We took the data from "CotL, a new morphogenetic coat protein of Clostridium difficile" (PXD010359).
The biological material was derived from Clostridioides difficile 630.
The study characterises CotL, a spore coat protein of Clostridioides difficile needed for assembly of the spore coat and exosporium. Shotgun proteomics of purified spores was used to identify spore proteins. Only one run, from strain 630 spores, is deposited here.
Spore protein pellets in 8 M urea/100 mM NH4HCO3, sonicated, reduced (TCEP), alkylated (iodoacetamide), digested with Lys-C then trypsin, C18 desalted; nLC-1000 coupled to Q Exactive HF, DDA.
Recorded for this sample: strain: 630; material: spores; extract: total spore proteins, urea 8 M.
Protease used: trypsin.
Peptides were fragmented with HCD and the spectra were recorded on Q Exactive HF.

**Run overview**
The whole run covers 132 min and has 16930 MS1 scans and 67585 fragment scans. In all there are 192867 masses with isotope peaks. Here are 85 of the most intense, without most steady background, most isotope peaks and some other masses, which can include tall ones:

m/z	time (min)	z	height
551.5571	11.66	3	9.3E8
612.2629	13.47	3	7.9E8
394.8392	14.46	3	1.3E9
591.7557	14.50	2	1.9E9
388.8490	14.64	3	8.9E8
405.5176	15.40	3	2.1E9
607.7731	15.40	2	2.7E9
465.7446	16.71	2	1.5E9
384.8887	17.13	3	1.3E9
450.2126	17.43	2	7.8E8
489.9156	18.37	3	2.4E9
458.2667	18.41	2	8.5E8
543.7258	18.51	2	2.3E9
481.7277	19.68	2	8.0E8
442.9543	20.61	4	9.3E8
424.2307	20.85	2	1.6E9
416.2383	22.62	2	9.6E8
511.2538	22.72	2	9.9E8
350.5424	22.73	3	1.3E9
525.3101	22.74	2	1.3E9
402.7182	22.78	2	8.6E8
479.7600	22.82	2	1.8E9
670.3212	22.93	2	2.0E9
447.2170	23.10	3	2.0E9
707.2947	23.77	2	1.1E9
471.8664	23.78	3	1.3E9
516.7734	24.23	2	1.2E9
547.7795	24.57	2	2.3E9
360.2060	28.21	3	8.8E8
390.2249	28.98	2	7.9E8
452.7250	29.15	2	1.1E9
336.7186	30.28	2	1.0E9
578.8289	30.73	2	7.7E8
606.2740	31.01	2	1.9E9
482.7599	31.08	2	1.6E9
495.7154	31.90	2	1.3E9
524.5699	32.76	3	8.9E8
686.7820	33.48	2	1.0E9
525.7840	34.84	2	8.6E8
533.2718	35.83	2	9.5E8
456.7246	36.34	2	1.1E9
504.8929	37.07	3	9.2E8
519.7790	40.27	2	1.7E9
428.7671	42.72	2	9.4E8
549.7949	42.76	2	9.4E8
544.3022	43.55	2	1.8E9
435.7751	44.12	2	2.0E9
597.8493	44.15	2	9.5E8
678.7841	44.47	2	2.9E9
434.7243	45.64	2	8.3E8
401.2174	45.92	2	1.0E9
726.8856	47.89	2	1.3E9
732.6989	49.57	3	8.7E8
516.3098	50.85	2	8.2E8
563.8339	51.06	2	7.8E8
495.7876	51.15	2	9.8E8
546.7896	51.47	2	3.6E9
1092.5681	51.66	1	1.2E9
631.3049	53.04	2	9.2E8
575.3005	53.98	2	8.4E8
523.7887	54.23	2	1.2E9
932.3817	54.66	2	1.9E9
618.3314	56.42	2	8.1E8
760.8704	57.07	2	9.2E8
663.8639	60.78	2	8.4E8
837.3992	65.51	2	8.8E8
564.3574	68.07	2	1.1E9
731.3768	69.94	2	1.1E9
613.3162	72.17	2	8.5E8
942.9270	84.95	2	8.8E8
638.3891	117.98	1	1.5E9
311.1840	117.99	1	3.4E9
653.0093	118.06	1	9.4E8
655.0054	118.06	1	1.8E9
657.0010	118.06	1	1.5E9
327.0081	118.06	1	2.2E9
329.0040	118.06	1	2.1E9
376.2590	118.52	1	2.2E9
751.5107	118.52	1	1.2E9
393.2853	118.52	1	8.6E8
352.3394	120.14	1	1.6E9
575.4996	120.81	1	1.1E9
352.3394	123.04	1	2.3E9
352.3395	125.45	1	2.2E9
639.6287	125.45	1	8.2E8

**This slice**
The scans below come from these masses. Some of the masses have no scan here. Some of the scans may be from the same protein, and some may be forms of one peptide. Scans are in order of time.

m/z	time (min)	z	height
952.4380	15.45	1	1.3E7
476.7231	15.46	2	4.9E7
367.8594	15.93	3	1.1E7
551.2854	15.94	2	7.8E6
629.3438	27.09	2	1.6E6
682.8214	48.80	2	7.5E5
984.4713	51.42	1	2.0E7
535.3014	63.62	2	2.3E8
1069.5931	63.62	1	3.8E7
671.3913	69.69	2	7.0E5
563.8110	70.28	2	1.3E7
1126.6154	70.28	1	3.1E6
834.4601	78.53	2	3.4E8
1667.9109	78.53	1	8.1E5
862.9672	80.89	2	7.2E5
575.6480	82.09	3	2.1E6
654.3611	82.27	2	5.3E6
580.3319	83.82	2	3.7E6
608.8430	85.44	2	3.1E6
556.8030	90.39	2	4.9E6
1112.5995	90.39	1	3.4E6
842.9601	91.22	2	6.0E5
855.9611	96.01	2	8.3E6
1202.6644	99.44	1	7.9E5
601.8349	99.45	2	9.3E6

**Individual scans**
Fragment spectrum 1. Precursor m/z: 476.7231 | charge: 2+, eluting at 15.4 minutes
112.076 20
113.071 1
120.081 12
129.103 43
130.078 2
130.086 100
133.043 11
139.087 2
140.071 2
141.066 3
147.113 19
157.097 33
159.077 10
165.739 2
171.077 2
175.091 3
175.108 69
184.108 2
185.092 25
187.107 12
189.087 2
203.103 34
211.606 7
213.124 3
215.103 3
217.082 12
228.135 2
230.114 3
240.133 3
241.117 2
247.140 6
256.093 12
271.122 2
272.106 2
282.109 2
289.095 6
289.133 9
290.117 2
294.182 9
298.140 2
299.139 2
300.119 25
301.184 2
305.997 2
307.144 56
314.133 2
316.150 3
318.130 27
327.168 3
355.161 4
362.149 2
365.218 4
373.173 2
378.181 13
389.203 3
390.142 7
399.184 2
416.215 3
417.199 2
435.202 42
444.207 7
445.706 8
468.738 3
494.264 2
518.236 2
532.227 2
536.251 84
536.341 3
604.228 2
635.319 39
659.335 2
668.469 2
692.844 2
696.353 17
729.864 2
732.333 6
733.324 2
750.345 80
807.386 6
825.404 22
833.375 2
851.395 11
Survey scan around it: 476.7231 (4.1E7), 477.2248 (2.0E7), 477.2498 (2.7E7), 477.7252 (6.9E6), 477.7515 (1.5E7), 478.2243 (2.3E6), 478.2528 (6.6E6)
Putative peptide: TTDVTGAC(+57.02)K
Confidence: 99%
From: Elongation factor Tu (tuf1, Q18CE4)
Explained peaks: 147.113 y1, 307.144 y2, 378.181 y3, 435.202 y4, 536.251 y5, 635.319 y6, 750.345 y7, 851.395 y8, 203.103 b2, 318.130 b3, 417.199 b4, 129.103 y1-H2O, 130.086 y1-NH3, 289.133 y2-H2O, 290.117 y2-NH3, 732.333 y7-H2O, 733.324 y7-NH3, 185.092 b2-H2O, 300.119 b3-H2O, 399.184 b4-H2O, 175.108 a2, 389.203 a4, 141.066 internal TG-H2O, 159.077 internal TG, 187.107 internal DV-CO, 189.087 internal TD-CO, 215.103 internal DV, 217.082 internal TD, 230.114 internal TGA, 289.095 internal GAC(+57.02), 298.140 internal TDV-H2O, 316.150 internal TDV, 373.173 internal DVTG, 390.142 internal TGAC(+57.02), 133.043 immonium C(cam)
Looks chimeric with: KETTEAFK (2+), giving 294.182 y2, 365.218 y3, 494.264 y4, 696.353 y6, 807.386 b7, 825.404 y7

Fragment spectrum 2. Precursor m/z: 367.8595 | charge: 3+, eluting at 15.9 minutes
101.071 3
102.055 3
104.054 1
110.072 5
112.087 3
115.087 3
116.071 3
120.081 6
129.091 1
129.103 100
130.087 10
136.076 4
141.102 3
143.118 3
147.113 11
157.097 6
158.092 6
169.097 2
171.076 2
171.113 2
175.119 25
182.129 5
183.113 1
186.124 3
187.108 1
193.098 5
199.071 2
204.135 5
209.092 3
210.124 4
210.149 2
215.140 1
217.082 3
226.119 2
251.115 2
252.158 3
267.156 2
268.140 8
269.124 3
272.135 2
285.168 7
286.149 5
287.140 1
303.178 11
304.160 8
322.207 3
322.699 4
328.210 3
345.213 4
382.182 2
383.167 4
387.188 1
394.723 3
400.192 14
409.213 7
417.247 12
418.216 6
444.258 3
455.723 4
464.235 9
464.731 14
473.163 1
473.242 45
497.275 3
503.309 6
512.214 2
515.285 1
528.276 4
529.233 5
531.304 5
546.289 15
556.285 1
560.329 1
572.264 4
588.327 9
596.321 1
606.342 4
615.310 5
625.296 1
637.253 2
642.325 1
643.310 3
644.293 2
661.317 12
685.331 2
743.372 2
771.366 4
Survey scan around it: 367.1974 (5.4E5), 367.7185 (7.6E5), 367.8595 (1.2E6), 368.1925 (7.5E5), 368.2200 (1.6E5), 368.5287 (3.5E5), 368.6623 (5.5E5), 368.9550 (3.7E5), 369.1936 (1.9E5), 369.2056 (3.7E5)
Putative peptide: GVQRN(+0.98)EIER
Confidence: 99%
From: Elongation factor Tu (tuf1, Q18CE4)
Explained peaks: 175.119 y1, 304.160 y2, 417.247 y3, 546.289 y4, 661.317 y5, 409.213 y6^2, 473.242 y7^2, 157.097 b2, 556.285 b5, 685.331 b6, 464.235 b8^2, 158.092 y1-NH3, 286.149 y2-H2O, 528.276 y4-H2O, 643.310 y5-H2O, 644.293 y5-NH3, 464.731 y7-NH3^2, 129.103 a2, 272.135 internal RN(+0.98), 285.168 internal QR, 400.192 internal QRN(+0.98), 529.233 internal QRN(+0.98)E, 101.071 immonium Q, 102.055 immonium E, 112.087 immonium R-NH3

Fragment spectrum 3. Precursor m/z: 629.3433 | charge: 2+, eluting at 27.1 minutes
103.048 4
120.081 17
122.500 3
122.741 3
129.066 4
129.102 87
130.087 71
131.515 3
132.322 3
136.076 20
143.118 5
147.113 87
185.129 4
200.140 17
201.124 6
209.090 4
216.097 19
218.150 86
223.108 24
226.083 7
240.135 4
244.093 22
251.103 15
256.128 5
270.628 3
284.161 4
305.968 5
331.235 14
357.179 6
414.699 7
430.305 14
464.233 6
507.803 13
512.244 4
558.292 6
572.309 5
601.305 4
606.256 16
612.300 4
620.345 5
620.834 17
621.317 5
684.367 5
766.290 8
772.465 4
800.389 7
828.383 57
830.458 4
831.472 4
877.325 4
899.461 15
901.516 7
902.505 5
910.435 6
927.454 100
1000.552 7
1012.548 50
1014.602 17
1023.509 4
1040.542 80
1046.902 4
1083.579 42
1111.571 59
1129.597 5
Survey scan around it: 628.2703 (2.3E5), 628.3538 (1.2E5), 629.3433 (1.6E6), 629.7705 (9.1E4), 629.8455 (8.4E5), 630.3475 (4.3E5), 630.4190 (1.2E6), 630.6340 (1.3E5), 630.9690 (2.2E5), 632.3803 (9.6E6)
Putative peptide: NEIERGQ(+0.98)VLAK
Confidence: 98%
From: Elongation factor Tu (tuf1, Q18CE4)
Explained peaks: 147.113 y1, 218.150 y2, 331.235 y3, 430.305 y4, 772.465 y7, 901.516 y8, 1014.602 y9, 507.803 y9^2, 244.093 b2, 357.179 b3, 828.383 b7, 414.699 b7^2, 927.454 b8, 464.233 b8^2, 1040.542 b9, 1111.571 b10, 129.102 y1-H2O, 130.087 y1-NH3, 200.140 y2-H2O, 201.124 y2-NH3, 226.083 b2-H2O, 910.435 b8-NH3, 1023.509 b9-NH3, 216.097 a2, 800.389 a7, 899.461 a8, 1012.548 a9, 1083.579 a10, 620.345 parent-H2O^2, 620.834 parent-NH3^2, 185.129 internal LA

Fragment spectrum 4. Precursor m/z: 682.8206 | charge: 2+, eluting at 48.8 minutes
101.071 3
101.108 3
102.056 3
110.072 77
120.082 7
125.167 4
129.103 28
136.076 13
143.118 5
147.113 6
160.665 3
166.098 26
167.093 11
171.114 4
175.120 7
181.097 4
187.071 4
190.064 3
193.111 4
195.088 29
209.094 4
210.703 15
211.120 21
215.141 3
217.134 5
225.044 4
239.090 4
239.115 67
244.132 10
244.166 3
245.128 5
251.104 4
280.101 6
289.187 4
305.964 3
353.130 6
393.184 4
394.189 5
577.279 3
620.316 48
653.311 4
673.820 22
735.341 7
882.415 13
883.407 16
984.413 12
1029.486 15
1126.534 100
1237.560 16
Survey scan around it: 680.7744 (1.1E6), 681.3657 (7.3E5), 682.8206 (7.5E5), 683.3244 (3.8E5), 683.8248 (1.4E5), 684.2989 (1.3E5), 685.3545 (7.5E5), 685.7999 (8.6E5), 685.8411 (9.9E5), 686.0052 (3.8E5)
Putative peptide: HTPFFDGYRPQ
Confidence: 99%
From: Elongation factor Tu (tuf1, Q18CE4)
Explained peaks: 244.132 y2, 620.316 y5, 735.341 y6, 882.415 y7, 1029.486 y8, 1126.534 y9, 239.115 b2, 211.120 a2, 673.820 parent-H2O^2, 217.134 internal PF-CO, 245.128 internal PF, 101.071 immonium Q, 110.072 immonium H, 120.082 immonium F, 136.076 immonium Y

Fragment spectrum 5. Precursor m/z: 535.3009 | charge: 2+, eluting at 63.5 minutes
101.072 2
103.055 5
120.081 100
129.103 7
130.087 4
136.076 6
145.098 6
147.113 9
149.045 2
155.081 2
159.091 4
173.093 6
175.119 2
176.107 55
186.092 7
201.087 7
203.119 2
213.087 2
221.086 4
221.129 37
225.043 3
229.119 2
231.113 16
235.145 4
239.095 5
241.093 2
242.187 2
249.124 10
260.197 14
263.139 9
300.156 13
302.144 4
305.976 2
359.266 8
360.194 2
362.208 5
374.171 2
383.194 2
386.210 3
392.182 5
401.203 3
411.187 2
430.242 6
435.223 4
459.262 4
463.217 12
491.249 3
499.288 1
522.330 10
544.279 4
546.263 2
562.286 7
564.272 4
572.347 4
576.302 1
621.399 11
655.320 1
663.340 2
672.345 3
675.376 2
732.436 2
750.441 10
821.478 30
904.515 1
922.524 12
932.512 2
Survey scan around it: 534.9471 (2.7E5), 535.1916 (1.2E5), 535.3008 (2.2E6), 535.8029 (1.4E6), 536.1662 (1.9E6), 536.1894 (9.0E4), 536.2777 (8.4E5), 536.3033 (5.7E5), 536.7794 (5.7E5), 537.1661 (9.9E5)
Putative peptide: FTAEVYVLK
Confidence: 99%
From: Elongation factor Tu (tuf1, Q18CE4)
Explained peaks: 147.113 y1, 260.197 y2, 359.266 y3, 522.330 y4, 621.399 y5, 750.441 y6, 821.478 y7, 922.524 y8, 249.124 b2, 129.103 y1-H2O, 130.087 y1-NH3, 242.187 y2-H2O, 732.436 y6-H2O, 904.515 y8-H2O, 231.113 b2-H2O, 221.129 a2, 145.098 internal TA-CO, 155.081 internal TA-H2O, 173.093 internal TA, 201.087 internal AE, 229.119 internal EV, 235.145 internal VY-CO, 263.139 internal VY, 300.156 internal AEV, 362.208 internal VYV, 374.171 internal EVY-H2O, 392.182 internal EVY, 401.203 internal TAEV, 463.217 internal AEVY, 491.249 internal EVYV, 120.081 immonium F, 136.076 immonium Y

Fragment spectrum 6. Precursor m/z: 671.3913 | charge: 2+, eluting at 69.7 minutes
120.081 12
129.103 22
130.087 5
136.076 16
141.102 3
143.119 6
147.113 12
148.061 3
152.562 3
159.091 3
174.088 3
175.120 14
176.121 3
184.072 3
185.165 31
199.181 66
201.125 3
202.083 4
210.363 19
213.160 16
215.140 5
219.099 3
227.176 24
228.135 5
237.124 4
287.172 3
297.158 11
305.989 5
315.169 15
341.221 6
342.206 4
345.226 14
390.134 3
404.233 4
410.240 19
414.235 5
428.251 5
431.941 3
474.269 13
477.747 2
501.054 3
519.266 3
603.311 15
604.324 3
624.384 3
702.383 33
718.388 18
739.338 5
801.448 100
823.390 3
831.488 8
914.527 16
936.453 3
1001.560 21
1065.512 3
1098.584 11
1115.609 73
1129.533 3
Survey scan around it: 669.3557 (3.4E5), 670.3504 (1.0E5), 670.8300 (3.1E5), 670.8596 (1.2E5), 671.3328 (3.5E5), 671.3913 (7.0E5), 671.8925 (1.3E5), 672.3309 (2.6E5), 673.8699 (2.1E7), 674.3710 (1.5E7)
Putative peptide: LINSIVVEEGLR
Confidence: 99%
From: Elongation factor Tu (tuf1, Q18CE4)
Explained peaks: 175.120 y1, 345.226 y3, 474.269 y4, 603.311 y5, 702.383 y6, 801.448 y7, 914.527 y8, 1001.560 y9, 1115.609 y10, 227.176 b2, 341.221 b3, 428.251 b4, 1098.584 y10-NH3, 410.240 b4-H2O, 199.181 a2, 174.088 internal NS-CO, 184.072 internal NS-H2O, 185.165 internal IV-CO, 201.125 internal SI, 202.083 internal NS, 213.160 internal IV, 228.135 internal IN, 297.158 internal INS-H2O, 315.169 internal INS, 414.235 internal NSIV, 176.121 y1+i

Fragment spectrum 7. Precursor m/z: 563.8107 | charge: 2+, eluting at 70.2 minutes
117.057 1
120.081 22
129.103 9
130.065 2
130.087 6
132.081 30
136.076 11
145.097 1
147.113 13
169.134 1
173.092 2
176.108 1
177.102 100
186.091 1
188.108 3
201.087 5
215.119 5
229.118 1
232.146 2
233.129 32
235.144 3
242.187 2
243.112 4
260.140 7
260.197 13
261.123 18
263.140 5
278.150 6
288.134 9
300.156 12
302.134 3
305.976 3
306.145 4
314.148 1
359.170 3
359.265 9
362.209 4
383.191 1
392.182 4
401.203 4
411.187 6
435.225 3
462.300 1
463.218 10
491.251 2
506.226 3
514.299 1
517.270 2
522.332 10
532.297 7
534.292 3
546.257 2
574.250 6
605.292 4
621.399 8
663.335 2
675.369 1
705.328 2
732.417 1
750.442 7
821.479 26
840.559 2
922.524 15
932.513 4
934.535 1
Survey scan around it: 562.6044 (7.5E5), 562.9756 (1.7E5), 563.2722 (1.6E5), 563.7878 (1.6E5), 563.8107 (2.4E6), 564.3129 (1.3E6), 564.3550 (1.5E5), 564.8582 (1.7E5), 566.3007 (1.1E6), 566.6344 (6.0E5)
Relative to scan 5, this peptide measures about 57.02 Da heavier. The peaks in common include scan 5's y1, y2, y3, y4, y5, y6, y7 and y8. Shifted by that mass: scan 5's b2 to 306.145.
Putative peptide: (+57.02)-FTAEVYVLK
Confidence: 85%
From: Elongation factor Tu (tuf1, Q18CE4)
Explained peaks: 147.113 y1, 260.197 y2, 359.265 y3, 522.332 y4, 621.399 y5, 750.442 y6, 821.479 y7, 922.524 y8, 306.145 b2, 506.226 b4, 605.292 b5, 129.103 y1-H2O, 130.087 y1-NH3, 242.187 y2-H2O, 288.134 b2-H2O, 359.170 b3-H2O, 177.102 a1, 278.150 a2, 145.097 internal TA-CO, 173.092 internal TA, 201.087 internal AE, 229.118 internal EV, 235.144 internal VY-CO, 263.140 internal VY, 300.156 internal AEV, 302.134 internal TAE, 362.209 internal VYV, 392.182 internal EVY, 401.203 internal TAEV, 463.218 internal AEVY, 491.251 internal EVYV, 120.081 immonium F, 136.076 immonium Y

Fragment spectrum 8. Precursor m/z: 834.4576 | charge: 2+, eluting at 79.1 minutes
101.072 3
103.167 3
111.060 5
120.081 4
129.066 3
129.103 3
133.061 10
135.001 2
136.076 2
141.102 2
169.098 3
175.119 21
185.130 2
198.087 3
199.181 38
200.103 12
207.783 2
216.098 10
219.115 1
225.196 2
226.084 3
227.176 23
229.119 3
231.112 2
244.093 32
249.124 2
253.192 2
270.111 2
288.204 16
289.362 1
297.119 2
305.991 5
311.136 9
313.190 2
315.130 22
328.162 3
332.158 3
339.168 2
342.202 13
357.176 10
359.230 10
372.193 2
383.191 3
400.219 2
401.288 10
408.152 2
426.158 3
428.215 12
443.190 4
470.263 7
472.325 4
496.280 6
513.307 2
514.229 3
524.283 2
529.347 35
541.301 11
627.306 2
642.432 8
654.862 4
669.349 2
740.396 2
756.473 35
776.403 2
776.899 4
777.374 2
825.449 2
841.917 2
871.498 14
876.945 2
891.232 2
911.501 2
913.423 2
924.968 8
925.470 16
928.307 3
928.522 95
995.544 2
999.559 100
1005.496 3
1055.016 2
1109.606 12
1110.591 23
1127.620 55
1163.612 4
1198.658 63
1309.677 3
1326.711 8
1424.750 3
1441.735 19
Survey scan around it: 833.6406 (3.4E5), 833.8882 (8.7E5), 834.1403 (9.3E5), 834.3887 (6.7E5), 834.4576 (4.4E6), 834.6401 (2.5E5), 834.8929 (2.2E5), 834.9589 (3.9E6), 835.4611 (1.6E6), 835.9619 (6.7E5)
Putative peptide: LLDQAQAGDNIGALLR
Confidence: 99%
From: Elongation factor Tu (tuf1, Q18CE4)
Explained peaks: 175.119 y1, 288.204 y2, 401.288 y3, 472.325 y4, 529.347 y5, 642.432 y6, 756.473 y7, 871.498 y8, 928.522 y9, 999.559 y10, 1127.620 y11, 1198.658 y12, 1326.711 y13, 1441.735 y14, 227.176 b2, 342.202 b3, 470.263 b4, 541.301 b5, 669.349 b6, 740.396 b7, 911.501 y9-NH3, 1109.606 y11-H2O, 1110.591 y11-NH3, 1309.677 y13-NH3, 654.862 y13-H2O^2, 199.181 a2, 513.307 a5, 825.449 parent-H2O^2, 129.066 internal AG, 185.130 internal AL, 200.103 internal QA, 216.098 internal DQ-CO, 229.119 internal LD, 244.093 internal DQ, 315.130 internal DQA, 328.162 internal QAQ, 357.176 internal LDQ, 428.215 internal LDQA, 443.190 internal DQAQ, 101.072 immonium Q

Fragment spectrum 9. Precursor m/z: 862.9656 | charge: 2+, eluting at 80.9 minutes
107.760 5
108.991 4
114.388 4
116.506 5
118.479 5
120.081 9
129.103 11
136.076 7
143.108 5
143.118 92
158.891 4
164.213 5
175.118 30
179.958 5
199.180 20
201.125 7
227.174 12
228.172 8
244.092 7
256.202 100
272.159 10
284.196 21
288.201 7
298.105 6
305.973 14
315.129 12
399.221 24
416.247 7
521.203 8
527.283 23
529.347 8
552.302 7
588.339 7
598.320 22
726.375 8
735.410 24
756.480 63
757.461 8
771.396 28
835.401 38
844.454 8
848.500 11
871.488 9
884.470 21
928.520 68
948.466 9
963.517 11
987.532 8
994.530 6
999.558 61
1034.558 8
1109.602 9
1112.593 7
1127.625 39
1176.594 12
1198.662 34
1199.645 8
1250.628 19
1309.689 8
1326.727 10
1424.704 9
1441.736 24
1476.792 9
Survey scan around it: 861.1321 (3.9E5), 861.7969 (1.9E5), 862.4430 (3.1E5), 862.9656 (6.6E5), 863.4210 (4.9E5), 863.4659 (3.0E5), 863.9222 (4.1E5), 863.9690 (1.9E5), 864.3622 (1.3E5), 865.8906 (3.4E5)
Compared with scan 8, this peptide measures about 57.02 Da heavier. Shared peaks include scan 8's y7, y8, y9, y10, y11, y12, y13 and y14. Moved by the same mass: that scan's b2 to 284.196, b3 to 399.221, b4 to 527.283, b5 to 598.320, b6 to 726.375.
Putative peptide: (+57.02)-LLDQAQAGDNIGALLR
Confidence: 70%
From: Elongation factor Tu (tuf1, Q18CE4), if the peptide is right
Explained peaks: 175.118 y1, 288.201 y2, 529.347 y5, 756.480 y7, 871.488 y8, 928.520 y9, 999.558 y10, 1127.625 y11, 1198.662 y12, 1326.727 y13, 1441.736 y14, 284.196 b2, 399.221 b3, 527.283 b4, 598.320 b5, 726.375 b6, 1109.602 y11-H2O, 1309.689 y13-NH3, 1424.704 y14-NH3, 143.118 a1, 256.202 a2, 199.180 internal LL-CO, 227.174 internal LL, 244.092 internal DQ, 315.129 internal DQA

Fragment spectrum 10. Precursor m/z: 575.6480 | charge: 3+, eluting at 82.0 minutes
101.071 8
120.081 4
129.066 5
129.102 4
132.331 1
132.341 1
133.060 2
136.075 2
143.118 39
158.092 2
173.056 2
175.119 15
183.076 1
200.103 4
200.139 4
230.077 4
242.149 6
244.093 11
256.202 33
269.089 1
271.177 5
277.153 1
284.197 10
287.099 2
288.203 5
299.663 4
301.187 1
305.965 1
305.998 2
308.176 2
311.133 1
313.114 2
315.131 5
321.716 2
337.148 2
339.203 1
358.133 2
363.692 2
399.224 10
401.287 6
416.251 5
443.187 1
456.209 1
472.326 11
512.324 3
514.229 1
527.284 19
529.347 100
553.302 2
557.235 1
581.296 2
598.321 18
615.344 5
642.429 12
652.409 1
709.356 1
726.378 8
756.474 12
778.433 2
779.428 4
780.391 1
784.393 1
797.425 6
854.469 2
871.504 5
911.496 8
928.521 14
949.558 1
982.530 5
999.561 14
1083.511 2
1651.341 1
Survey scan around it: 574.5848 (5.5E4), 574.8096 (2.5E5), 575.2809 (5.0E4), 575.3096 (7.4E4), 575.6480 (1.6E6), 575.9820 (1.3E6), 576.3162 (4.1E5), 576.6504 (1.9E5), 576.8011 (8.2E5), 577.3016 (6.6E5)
Compared with scan 8, this peptide measures about 57.02 Da heavier. Shared peaks include that scan's y3, y4, y5, y6, y7, y8, y9 and y10. Shifted by that mass: scan 8's b2 to 284.197, b3 to 399.224, b4 to 527.284, b5 to 598.321, b6 to 726.378.
Putative peptide: (+57.02)-LLDQAQAGDNIGALLR
Confidence: 65%
From: Elongation factor Tu (tuf1, Q18CE4), if the peptide is right
Explained peaks: 175.119 y1, 288.203 y2, 401.287 y3, 472.326 y4, 529.347 y5, 642.429 y6, 321.716 y6^2, 756.474 y7, 871.504 y8, 928.521 y9, 999.561 y10, 284.197 b2, 399.224 b3, 527.284 b4, 598.321 b5, 726.378 b6, 797.425 b7, 1083.511 b10, 158.092 y1-NH3, 271.177 y2-NH3, 512.324 y5-NH3, 854.469 y8-NH3, 911.496 y9-NH3, 982.530 y10-NH3, 581.296 b5-NH3, 709.356 b6-NH3, 780.391 b7-NH3, 143.118 a1, 256.202 a2, 129.066 internal AG, 173.056 internal GD, 200.103 internal QA, 230.077 internal DN, 242.149 internal IGA, 244.093 internal DQ, 287.099 internal GDN, 315.131 internal DQA, 358.133 internal AGDN, 443.187 internal DQAQ, 101.071 immonium Q

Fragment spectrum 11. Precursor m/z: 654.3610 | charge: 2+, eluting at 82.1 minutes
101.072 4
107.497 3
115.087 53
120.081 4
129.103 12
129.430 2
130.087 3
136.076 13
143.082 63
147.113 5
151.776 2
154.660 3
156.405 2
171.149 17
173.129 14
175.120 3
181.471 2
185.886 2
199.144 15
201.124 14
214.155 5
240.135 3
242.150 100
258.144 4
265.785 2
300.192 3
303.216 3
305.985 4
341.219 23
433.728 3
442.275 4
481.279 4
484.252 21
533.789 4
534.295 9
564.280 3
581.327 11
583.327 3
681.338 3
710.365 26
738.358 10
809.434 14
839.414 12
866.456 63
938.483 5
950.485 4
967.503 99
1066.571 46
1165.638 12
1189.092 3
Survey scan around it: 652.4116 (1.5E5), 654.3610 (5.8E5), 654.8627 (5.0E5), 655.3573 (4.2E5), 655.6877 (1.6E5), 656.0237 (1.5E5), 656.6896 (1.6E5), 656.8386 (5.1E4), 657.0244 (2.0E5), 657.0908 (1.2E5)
Putative peptide: (+43.01)-VVVTGVEMFRK
Confidence: 90%
From: Elongation factor Tu (tuf1, Q18CE4)
Explained peaks: 147.113 y1, 303.216 y2, 581.327 y4, 710.365 y5, 809.434 y6, 866.456 y7, 433.728 y7^2, 967.503 y8, 484.252 y8^2, 1066.571 y9, 533.789 y9^2, 1165.638 y10, 583.327 y10^2, 143.082 b1, 242.150 b2, 341.219 b3, 129.103 y1-H2O, 130.087 y1-NH3, 950.485 y8-NH3, 481.279 b5-H2O, 115.087 a1, 214.155 a2, 171.149 internal VV-CO, 173.129 internal VT-CO, 199.144 internal VV, 201.124 internal VT, 240.135 internal VTG-H2O, 258.144 internal VTG, 300.192 internal VVT, 120.081 immonium F

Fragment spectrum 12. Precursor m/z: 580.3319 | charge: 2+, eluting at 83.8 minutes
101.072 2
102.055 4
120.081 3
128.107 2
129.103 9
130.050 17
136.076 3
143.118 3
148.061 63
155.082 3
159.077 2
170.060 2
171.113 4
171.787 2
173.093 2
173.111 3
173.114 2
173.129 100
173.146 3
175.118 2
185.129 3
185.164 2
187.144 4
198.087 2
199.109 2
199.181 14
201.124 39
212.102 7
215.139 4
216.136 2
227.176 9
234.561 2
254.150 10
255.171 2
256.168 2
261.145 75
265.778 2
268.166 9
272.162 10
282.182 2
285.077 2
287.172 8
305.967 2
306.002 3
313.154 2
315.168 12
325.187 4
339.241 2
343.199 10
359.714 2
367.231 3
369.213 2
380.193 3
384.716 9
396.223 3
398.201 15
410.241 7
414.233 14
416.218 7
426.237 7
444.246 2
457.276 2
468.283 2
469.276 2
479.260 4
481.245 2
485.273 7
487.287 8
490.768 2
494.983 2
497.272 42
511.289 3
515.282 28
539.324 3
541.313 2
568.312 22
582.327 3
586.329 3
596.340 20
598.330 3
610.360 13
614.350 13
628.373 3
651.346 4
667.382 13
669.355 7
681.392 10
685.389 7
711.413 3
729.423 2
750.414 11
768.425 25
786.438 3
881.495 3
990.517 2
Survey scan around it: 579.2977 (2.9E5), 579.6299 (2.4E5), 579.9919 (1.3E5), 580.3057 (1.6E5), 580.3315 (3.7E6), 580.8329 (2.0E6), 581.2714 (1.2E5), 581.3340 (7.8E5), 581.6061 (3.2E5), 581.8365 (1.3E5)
Putative peptide: TVASGVVATIIE
Confidence: 99%
From: Elongation factor Tu (tuf1, Q18CE4)
Explained peaks: 148.061 y1, 261.145 y2, 201.124 b2, 272.162 b3, 416.218 b5, 515.282 b6, 614.350 b7, 685.389 b8, 786.438 b9, 130.050 y1-H2O, 254.150 b3-H2O, 398.201 b5-H2O, 497.272 b6-H2O, 596.340 b7-H2O, 667.382 b8-H2O, 768.425 b9-H2O, 173.129 a2, 487.287 a6, 143.118 internal VA-CO, 155.082 internal AT-H2O, 159.077 internal AS, 171.113 internal VA, 173.093 internal AT, 187.144 internal TI-CO, 199.181 internal II-CO, 215.139 internal TI, 227.176 internal II, 256.168 internal GVV, 315.168 internal VASG, 343.199 internal SGVV, 102.055 immonium E

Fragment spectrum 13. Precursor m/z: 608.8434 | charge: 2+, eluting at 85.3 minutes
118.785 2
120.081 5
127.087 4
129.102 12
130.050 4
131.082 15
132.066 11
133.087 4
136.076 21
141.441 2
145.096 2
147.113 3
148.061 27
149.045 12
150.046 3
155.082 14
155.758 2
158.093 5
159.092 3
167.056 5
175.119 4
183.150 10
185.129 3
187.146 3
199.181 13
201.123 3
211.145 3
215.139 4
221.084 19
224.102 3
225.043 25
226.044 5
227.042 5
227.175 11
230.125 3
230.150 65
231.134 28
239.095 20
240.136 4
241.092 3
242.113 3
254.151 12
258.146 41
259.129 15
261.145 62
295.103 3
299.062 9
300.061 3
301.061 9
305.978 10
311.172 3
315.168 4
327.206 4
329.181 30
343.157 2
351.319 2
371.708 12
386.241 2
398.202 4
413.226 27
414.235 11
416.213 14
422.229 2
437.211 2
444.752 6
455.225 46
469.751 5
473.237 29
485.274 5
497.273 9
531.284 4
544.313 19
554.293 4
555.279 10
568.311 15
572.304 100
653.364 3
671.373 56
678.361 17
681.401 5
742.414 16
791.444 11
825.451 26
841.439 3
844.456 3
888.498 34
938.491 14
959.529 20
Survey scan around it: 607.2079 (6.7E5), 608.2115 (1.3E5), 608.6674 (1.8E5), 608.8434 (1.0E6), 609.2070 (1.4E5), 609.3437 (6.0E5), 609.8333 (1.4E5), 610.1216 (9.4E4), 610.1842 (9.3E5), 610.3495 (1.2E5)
Relative to scan 12, this peptide measures about 57.02 Da heavier. Recurring here: scan 12's y1 and y2. Shifted by that mass: scan 12's b2 to 258.146, b3 to 329.181, b5 to 473.237, b6 to 572.304, b7 to 671.373.
Putative peptide: (+57.02)-TVASGVVATIIE
Confidence: 70%
From: Elongation factor Tu (tuf1, Q18CE4), if the peptide is right
Explained peaks: 148.061 y1, 261.145 y2, 888.498 y9, 959.529 y10, 258.146 b2, 329.181 b3, 416.213 b4, 473.237 b5, 572.304 b6, 671.373 b7, 742.414 b8, 130.050 y1-H2O, 240.136 b2-H2O, 311.172 b3-H2O, 398.202 b4-H2O, 455.225 b5-H2O, 554.293 b6-H2O, 653.364 b7-H2O, 825.451 b9-H2O, 131.082 a1, 230.150 a2, 544.313 a6, 187.146 internal TI-CO, 199.181 internal II-CO, 215.139 internal TI, 227.175 internal II, 315.168 internal VASG

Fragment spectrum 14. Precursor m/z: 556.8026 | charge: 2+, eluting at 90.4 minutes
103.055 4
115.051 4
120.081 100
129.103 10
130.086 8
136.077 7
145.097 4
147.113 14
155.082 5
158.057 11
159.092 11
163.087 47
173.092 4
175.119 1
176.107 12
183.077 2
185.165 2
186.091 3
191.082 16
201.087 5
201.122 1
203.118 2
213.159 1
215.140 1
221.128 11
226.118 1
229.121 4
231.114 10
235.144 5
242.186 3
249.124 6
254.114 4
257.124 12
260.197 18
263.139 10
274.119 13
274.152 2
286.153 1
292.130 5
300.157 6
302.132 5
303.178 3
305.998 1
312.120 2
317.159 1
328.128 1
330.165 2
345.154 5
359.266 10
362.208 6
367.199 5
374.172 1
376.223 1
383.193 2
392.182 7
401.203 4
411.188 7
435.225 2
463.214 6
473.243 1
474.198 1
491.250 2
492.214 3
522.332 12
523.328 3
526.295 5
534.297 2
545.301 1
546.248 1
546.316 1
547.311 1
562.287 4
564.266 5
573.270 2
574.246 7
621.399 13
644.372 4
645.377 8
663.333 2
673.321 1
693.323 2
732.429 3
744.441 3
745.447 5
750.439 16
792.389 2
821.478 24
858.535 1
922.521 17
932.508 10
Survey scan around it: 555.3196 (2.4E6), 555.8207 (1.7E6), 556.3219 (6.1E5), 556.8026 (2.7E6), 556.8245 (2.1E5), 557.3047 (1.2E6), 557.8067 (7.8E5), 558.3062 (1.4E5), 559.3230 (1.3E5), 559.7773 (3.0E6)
Against scan 7, this peptide measures about 14.02 Da lighter. The peaks in common include scan 7's y1, y2, y3, y4, y5, y6, y7 and y8. Shifted by that mass: scan 7's b2 to 292.130, b4 to 492.214.
Putative peptide: (+43.01)-FTAEVYVLK
Confidence: 85%
From: Elongation factor Tu (tuf1, Q18CE4)
Explained peaks: 147.113 y1, 260.197 y2, 359.266 y3, 522.332 y4, 621.399 y5, 750.439 y6, 821.478 y7, 922.521 y8, 191.082 b1, 292.130 b2, 492.214 b4, 129.103 y1-H2O, 130.086 y1-NH3, 242.186 y2-H2O, 732.429 y6-H2O, 274.119 b2-H2O, 345.154 b3-H2O, 474.198 b4-H2O, 573.270 b5-H2O, 163.087 a1, 145.097 internal TA-CO, 155.082 internal TA-H2O, 173.092 internal TA, 183.077 internal AE-H2O, 185.165 internal VL-CO, 201.087 internal AE, 201.122 internal EV-CO, 213.159 internal VL, 229.121 internal EV, 235.144 internal VY-CO, 263.139 internal VY, 300.157 internal AEV, 302.132 internal TAE, 362.208 internal VYV, 374.172 internal EVY-H2O, 376.223 internal YVL, 392.182 internal EVY, 401.203 internal TAEV, 491.250 internal EVYV, 120.081 immonium F, 136.077 immonium Y

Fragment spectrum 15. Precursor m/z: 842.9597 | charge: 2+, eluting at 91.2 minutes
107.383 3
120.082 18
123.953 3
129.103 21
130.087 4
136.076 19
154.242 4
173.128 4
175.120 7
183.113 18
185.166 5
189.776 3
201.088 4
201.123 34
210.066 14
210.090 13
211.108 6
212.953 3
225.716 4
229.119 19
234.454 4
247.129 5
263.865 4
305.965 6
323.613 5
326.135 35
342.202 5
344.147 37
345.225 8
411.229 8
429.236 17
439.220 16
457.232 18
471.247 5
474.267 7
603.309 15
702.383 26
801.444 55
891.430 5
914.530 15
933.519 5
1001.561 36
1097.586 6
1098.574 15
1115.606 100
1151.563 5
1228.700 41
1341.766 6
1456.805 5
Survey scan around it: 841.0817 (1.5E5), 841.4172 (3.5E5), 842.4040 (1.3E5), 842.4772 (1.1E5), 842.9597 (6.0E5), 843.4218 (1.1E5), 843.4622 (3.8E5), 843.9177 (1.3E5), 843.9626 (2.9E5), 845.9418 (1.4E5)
Against scan 6, the neutral mass is about 343.14 Da heavier. Shared peaks include scan 6's y3, y4, y5, y6, y7, y8, y9 and y10.
Putative peptide: EVDLINSIVVEEGLR
Confidence: 99%
From: Elongation factor Tu (tuf1, Q18CE4)
Explained peaks: 175.120 y1, 345.225 y3, 474.267 y4, 603.309 y5, 702.383 y6, 801.444 y7, 914.530 y8, 1001.561 y9, 1115.606 y10, 1228.700 y11, 1341.766 y12, 1456.805 y13, 229.119 b2, 344.147 b3, 457.232 b4, 1097.586 y10-H2O, 1098.574 y10-NH3, 211.108 b2-H2O, 326.135 b3-H2O, 439.220 b4-H2O, 201.123 a2, 429.236 a4, 342.202 internal DLI

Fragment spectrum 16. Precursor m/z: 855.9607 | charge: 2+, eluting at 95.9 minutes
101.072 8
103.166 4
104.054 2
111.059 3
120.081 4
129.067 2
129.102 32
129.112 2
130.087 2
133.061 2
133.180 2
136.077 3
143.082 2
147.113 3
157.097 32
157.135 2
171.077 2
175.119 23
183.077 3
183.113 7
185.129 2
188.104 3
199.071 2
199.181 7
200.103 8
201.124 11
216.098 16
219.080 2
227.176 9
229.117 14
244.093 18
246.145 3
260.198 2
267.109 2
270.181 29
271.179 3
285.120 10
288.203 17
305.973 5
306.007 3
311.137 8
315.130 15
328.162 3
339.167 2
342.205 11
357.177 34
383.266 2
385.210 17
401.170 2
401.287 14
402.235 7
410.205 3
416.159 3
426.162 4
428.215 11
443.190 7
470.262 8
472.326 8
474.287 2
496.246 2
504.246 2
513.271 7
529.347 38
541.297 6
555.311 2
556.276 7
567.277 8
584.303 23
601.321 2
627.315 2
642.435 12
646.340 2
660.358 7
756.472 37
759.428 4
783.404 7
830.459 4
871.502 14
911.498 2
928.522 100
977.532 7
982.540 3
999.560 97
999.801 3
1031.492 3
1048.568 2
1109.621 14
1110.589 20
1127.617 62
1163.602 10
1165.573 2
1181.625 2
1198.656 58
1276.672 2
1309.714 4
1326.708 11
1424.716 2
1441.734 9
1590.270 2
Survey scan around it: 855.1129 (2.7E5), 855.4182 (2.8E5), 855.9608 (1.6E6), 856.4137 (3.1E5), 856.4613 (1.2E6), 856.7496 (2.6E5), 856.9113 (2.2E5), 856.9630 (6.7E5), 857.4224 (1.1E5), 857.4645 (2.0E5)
Relative to scan 8, the neutral mass is about 43.01 Da heavier. Shared peaks include scan 8's y7, y8, y9, y10, y11, y12, y13 and y14. Moved by the same mass: that scan's b2 to 270.181, b3 to 385.210, b4 to 513.271, b5 to 584.303, b7 to 783.404.
Putative peptide: (+43.01)-LLDQAQAGDNIGALLR
Confidence: 85%
From: Elongation factor Tu (tuf1, Q18CE4)
Explained peaks: 175.119 y1, 288.203 y2, 401.287 y3, 472.326 y4, 529.347 y5, 642.435 y6, 756.472 y7, 871.502 y8, 928.522 y9, 999.560 y10, 1127.617 y11, 1198.656 y12, 1326.708 y13, 1441.734 y14, 157.097 b1, 270.181 b2, 385.210 b3, 513.271 b4, 584.303 b5, 783.404 b7, 271.179 y2-NH3, 911.498 y9-NH3, 982.540 y10-NH3, 1109.621 y11-H2O, 1110.589 y11-NH3, 555.311 y11-H2O^2, 1181.625 y12-NH3, 1424.716 y14-NH3, 496.246 b4-NH3, 567.277 b5-NH3, 129.102 a1, 129.067 internal AG, 157.135 internal AL-CO, 185.129 internal AL, 199.181 internal LL-CO, 200.103 internal QA, 201.124 internal LD-CO, 216.098 internal DQ-CO, 227.176 internal LL, 229.117 internal LD, 244.093 internal DQ, 315.130 internal DQA, 328.162 internal QAQ, 357.177 internal LDQ, 428.215 internal LDQA, 443.190 internal DQAQ, 101.072 immonium Q, 129.112 immonium R

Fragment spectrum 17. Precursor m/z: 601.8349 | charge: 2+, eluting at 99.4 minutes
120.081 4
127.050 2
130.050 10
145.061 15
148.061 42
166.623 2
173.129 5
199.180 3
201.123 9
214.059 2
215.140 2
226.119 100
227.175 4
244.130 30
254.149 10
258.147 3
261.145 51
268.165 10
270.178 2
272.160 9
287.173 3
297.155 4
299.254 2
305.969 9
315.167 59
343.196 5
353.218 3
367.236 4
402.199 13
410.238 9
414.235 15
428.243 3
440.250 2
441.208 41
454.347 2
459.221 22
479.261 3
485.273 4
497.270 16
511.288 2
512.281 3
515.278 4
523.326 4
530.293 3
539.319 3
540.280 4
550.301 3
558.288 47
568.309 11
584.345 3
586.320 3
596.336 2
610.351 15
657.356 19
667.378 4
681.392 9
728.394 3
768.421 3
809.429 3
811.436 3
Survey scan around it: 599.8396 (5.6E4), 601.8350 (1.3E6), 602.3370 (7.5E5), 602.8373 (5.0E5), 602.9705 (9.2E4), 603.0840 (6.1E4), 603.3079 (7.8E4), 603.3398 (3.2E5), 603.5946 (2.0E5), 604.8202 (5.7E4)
Compared with scan 12, the neutral mass is about 43.01 Da heavier. The peaks in common include that scan's y1 and y2. Shifted by that mass: that scan's b2 to 244.130, b3 to 315.167, b5 to 459.221, b6 to 558.288, b7 to 657.356.
Putative peptide: (+43.01)-TVASGVVATIIE
Confidence: 90%
From: Elongation factor Tu (tuf1, Q18CE4)
Explained peaks: 148.061 y1, 261.145 y2, 145.061 b1, 244.130 b2, 315.167 b3, 402.199 b4, 459.221 b5, 558.288 b6, 657.356 b7, 728.394 b8, 130.050 y1-H2O, 226.119 b2-H2O, 297.155 b3-H2O, 441.208 b5-H2O, 540.280 b6-H2O, 811.436 b9-H2O, 287.173 a3, 530.293 a6, 199.180 internal II-CO, 215.140 internal TI, 227.175 internal II, 254.149 internal VAT-H2O, 258.147 internal VAS, 272.160 internal VAT, 343.196 internal SGVV

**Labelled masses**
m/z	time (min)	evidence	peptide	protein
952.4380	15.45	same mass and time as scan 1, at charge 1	TTDVTGAC(+57.02)K	tuf1
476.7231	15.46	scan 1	TTDVTGAC(+57.02)K	tuf1
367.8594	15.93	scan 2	GVQRN(+0.98)EIER	tuf1
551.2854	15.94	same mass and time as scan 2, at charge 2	GVQRN(+0.98)EIER	tuf1
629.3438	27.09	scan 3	NEIERGQ(+0.98)VLAK	tuf1
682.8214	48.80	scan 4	HTPFFDGYRPQ	tuf1
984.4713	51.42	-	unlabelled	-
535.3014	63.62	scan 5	FTAEVYVLK	tuf1
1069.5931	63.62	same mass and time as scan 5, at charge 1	FTAEVYVLK	tuf1
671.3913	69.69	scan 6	LINSIVVEEGLR	tuf1
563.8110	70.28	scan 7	(+57.02)-FTAEVYVLK	tuf1
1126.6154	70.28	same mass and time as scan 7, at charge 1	(+57.02)-FTAEVYVLK	tuf1
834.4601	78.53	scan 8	LLDQAQAGDNIGALLR	tuf1
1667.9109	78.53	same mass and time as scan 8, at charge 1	LLDQAQAGDNIGALLR	tuf1
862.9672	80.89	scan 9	(+57.02)-LLDQAQAGDNIGALLR (uncertain)	tuf1, if the peptide is right
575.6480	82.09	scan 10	(+57.02)-LLDQAQAGDNIGALLR (uncertain)	tuf1, if the peptide is right
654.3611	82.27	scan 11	(+43.01)-VVVTGVEMFRK	tuf1
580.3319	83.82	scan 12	TVASGVVATIIE	tuf1
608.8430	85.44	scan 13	(+57.02)-TVASGVVATIIE (uncertain)	tuf1, if the peptide is right
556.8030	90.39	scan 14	(+43.01)-FTAEVYVLK	tuf1
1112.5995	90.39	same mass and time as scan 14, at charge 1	(+43.01)-FTAEVYVLK	tuf1
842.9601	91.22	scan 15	EVDLINSIVVEEGLR	tuf1
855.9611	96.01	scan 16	(+43.01)-LLDQAQAGDNIGALLR	tuf1
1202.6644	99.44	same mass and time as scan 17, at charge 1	(+43.01)-TVASGVVATIIE	tuf1
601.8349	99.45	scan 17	(+43.01)-TVASGVVATIIE	tuf1

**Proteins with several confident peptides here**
- Scans 1, 2, 3, 4, 5, 6, 7, 8, 11, 12, 14, 15, 16 and 17: 10 peptides of Elongation factor Tu (tuf1, Q18CE4). These scans cover residues 257-298, 308-316, 323-333, 338-346, 363-377 and 386-397 of its 397 residues. Scans 9, 10 and 13 may belong here too.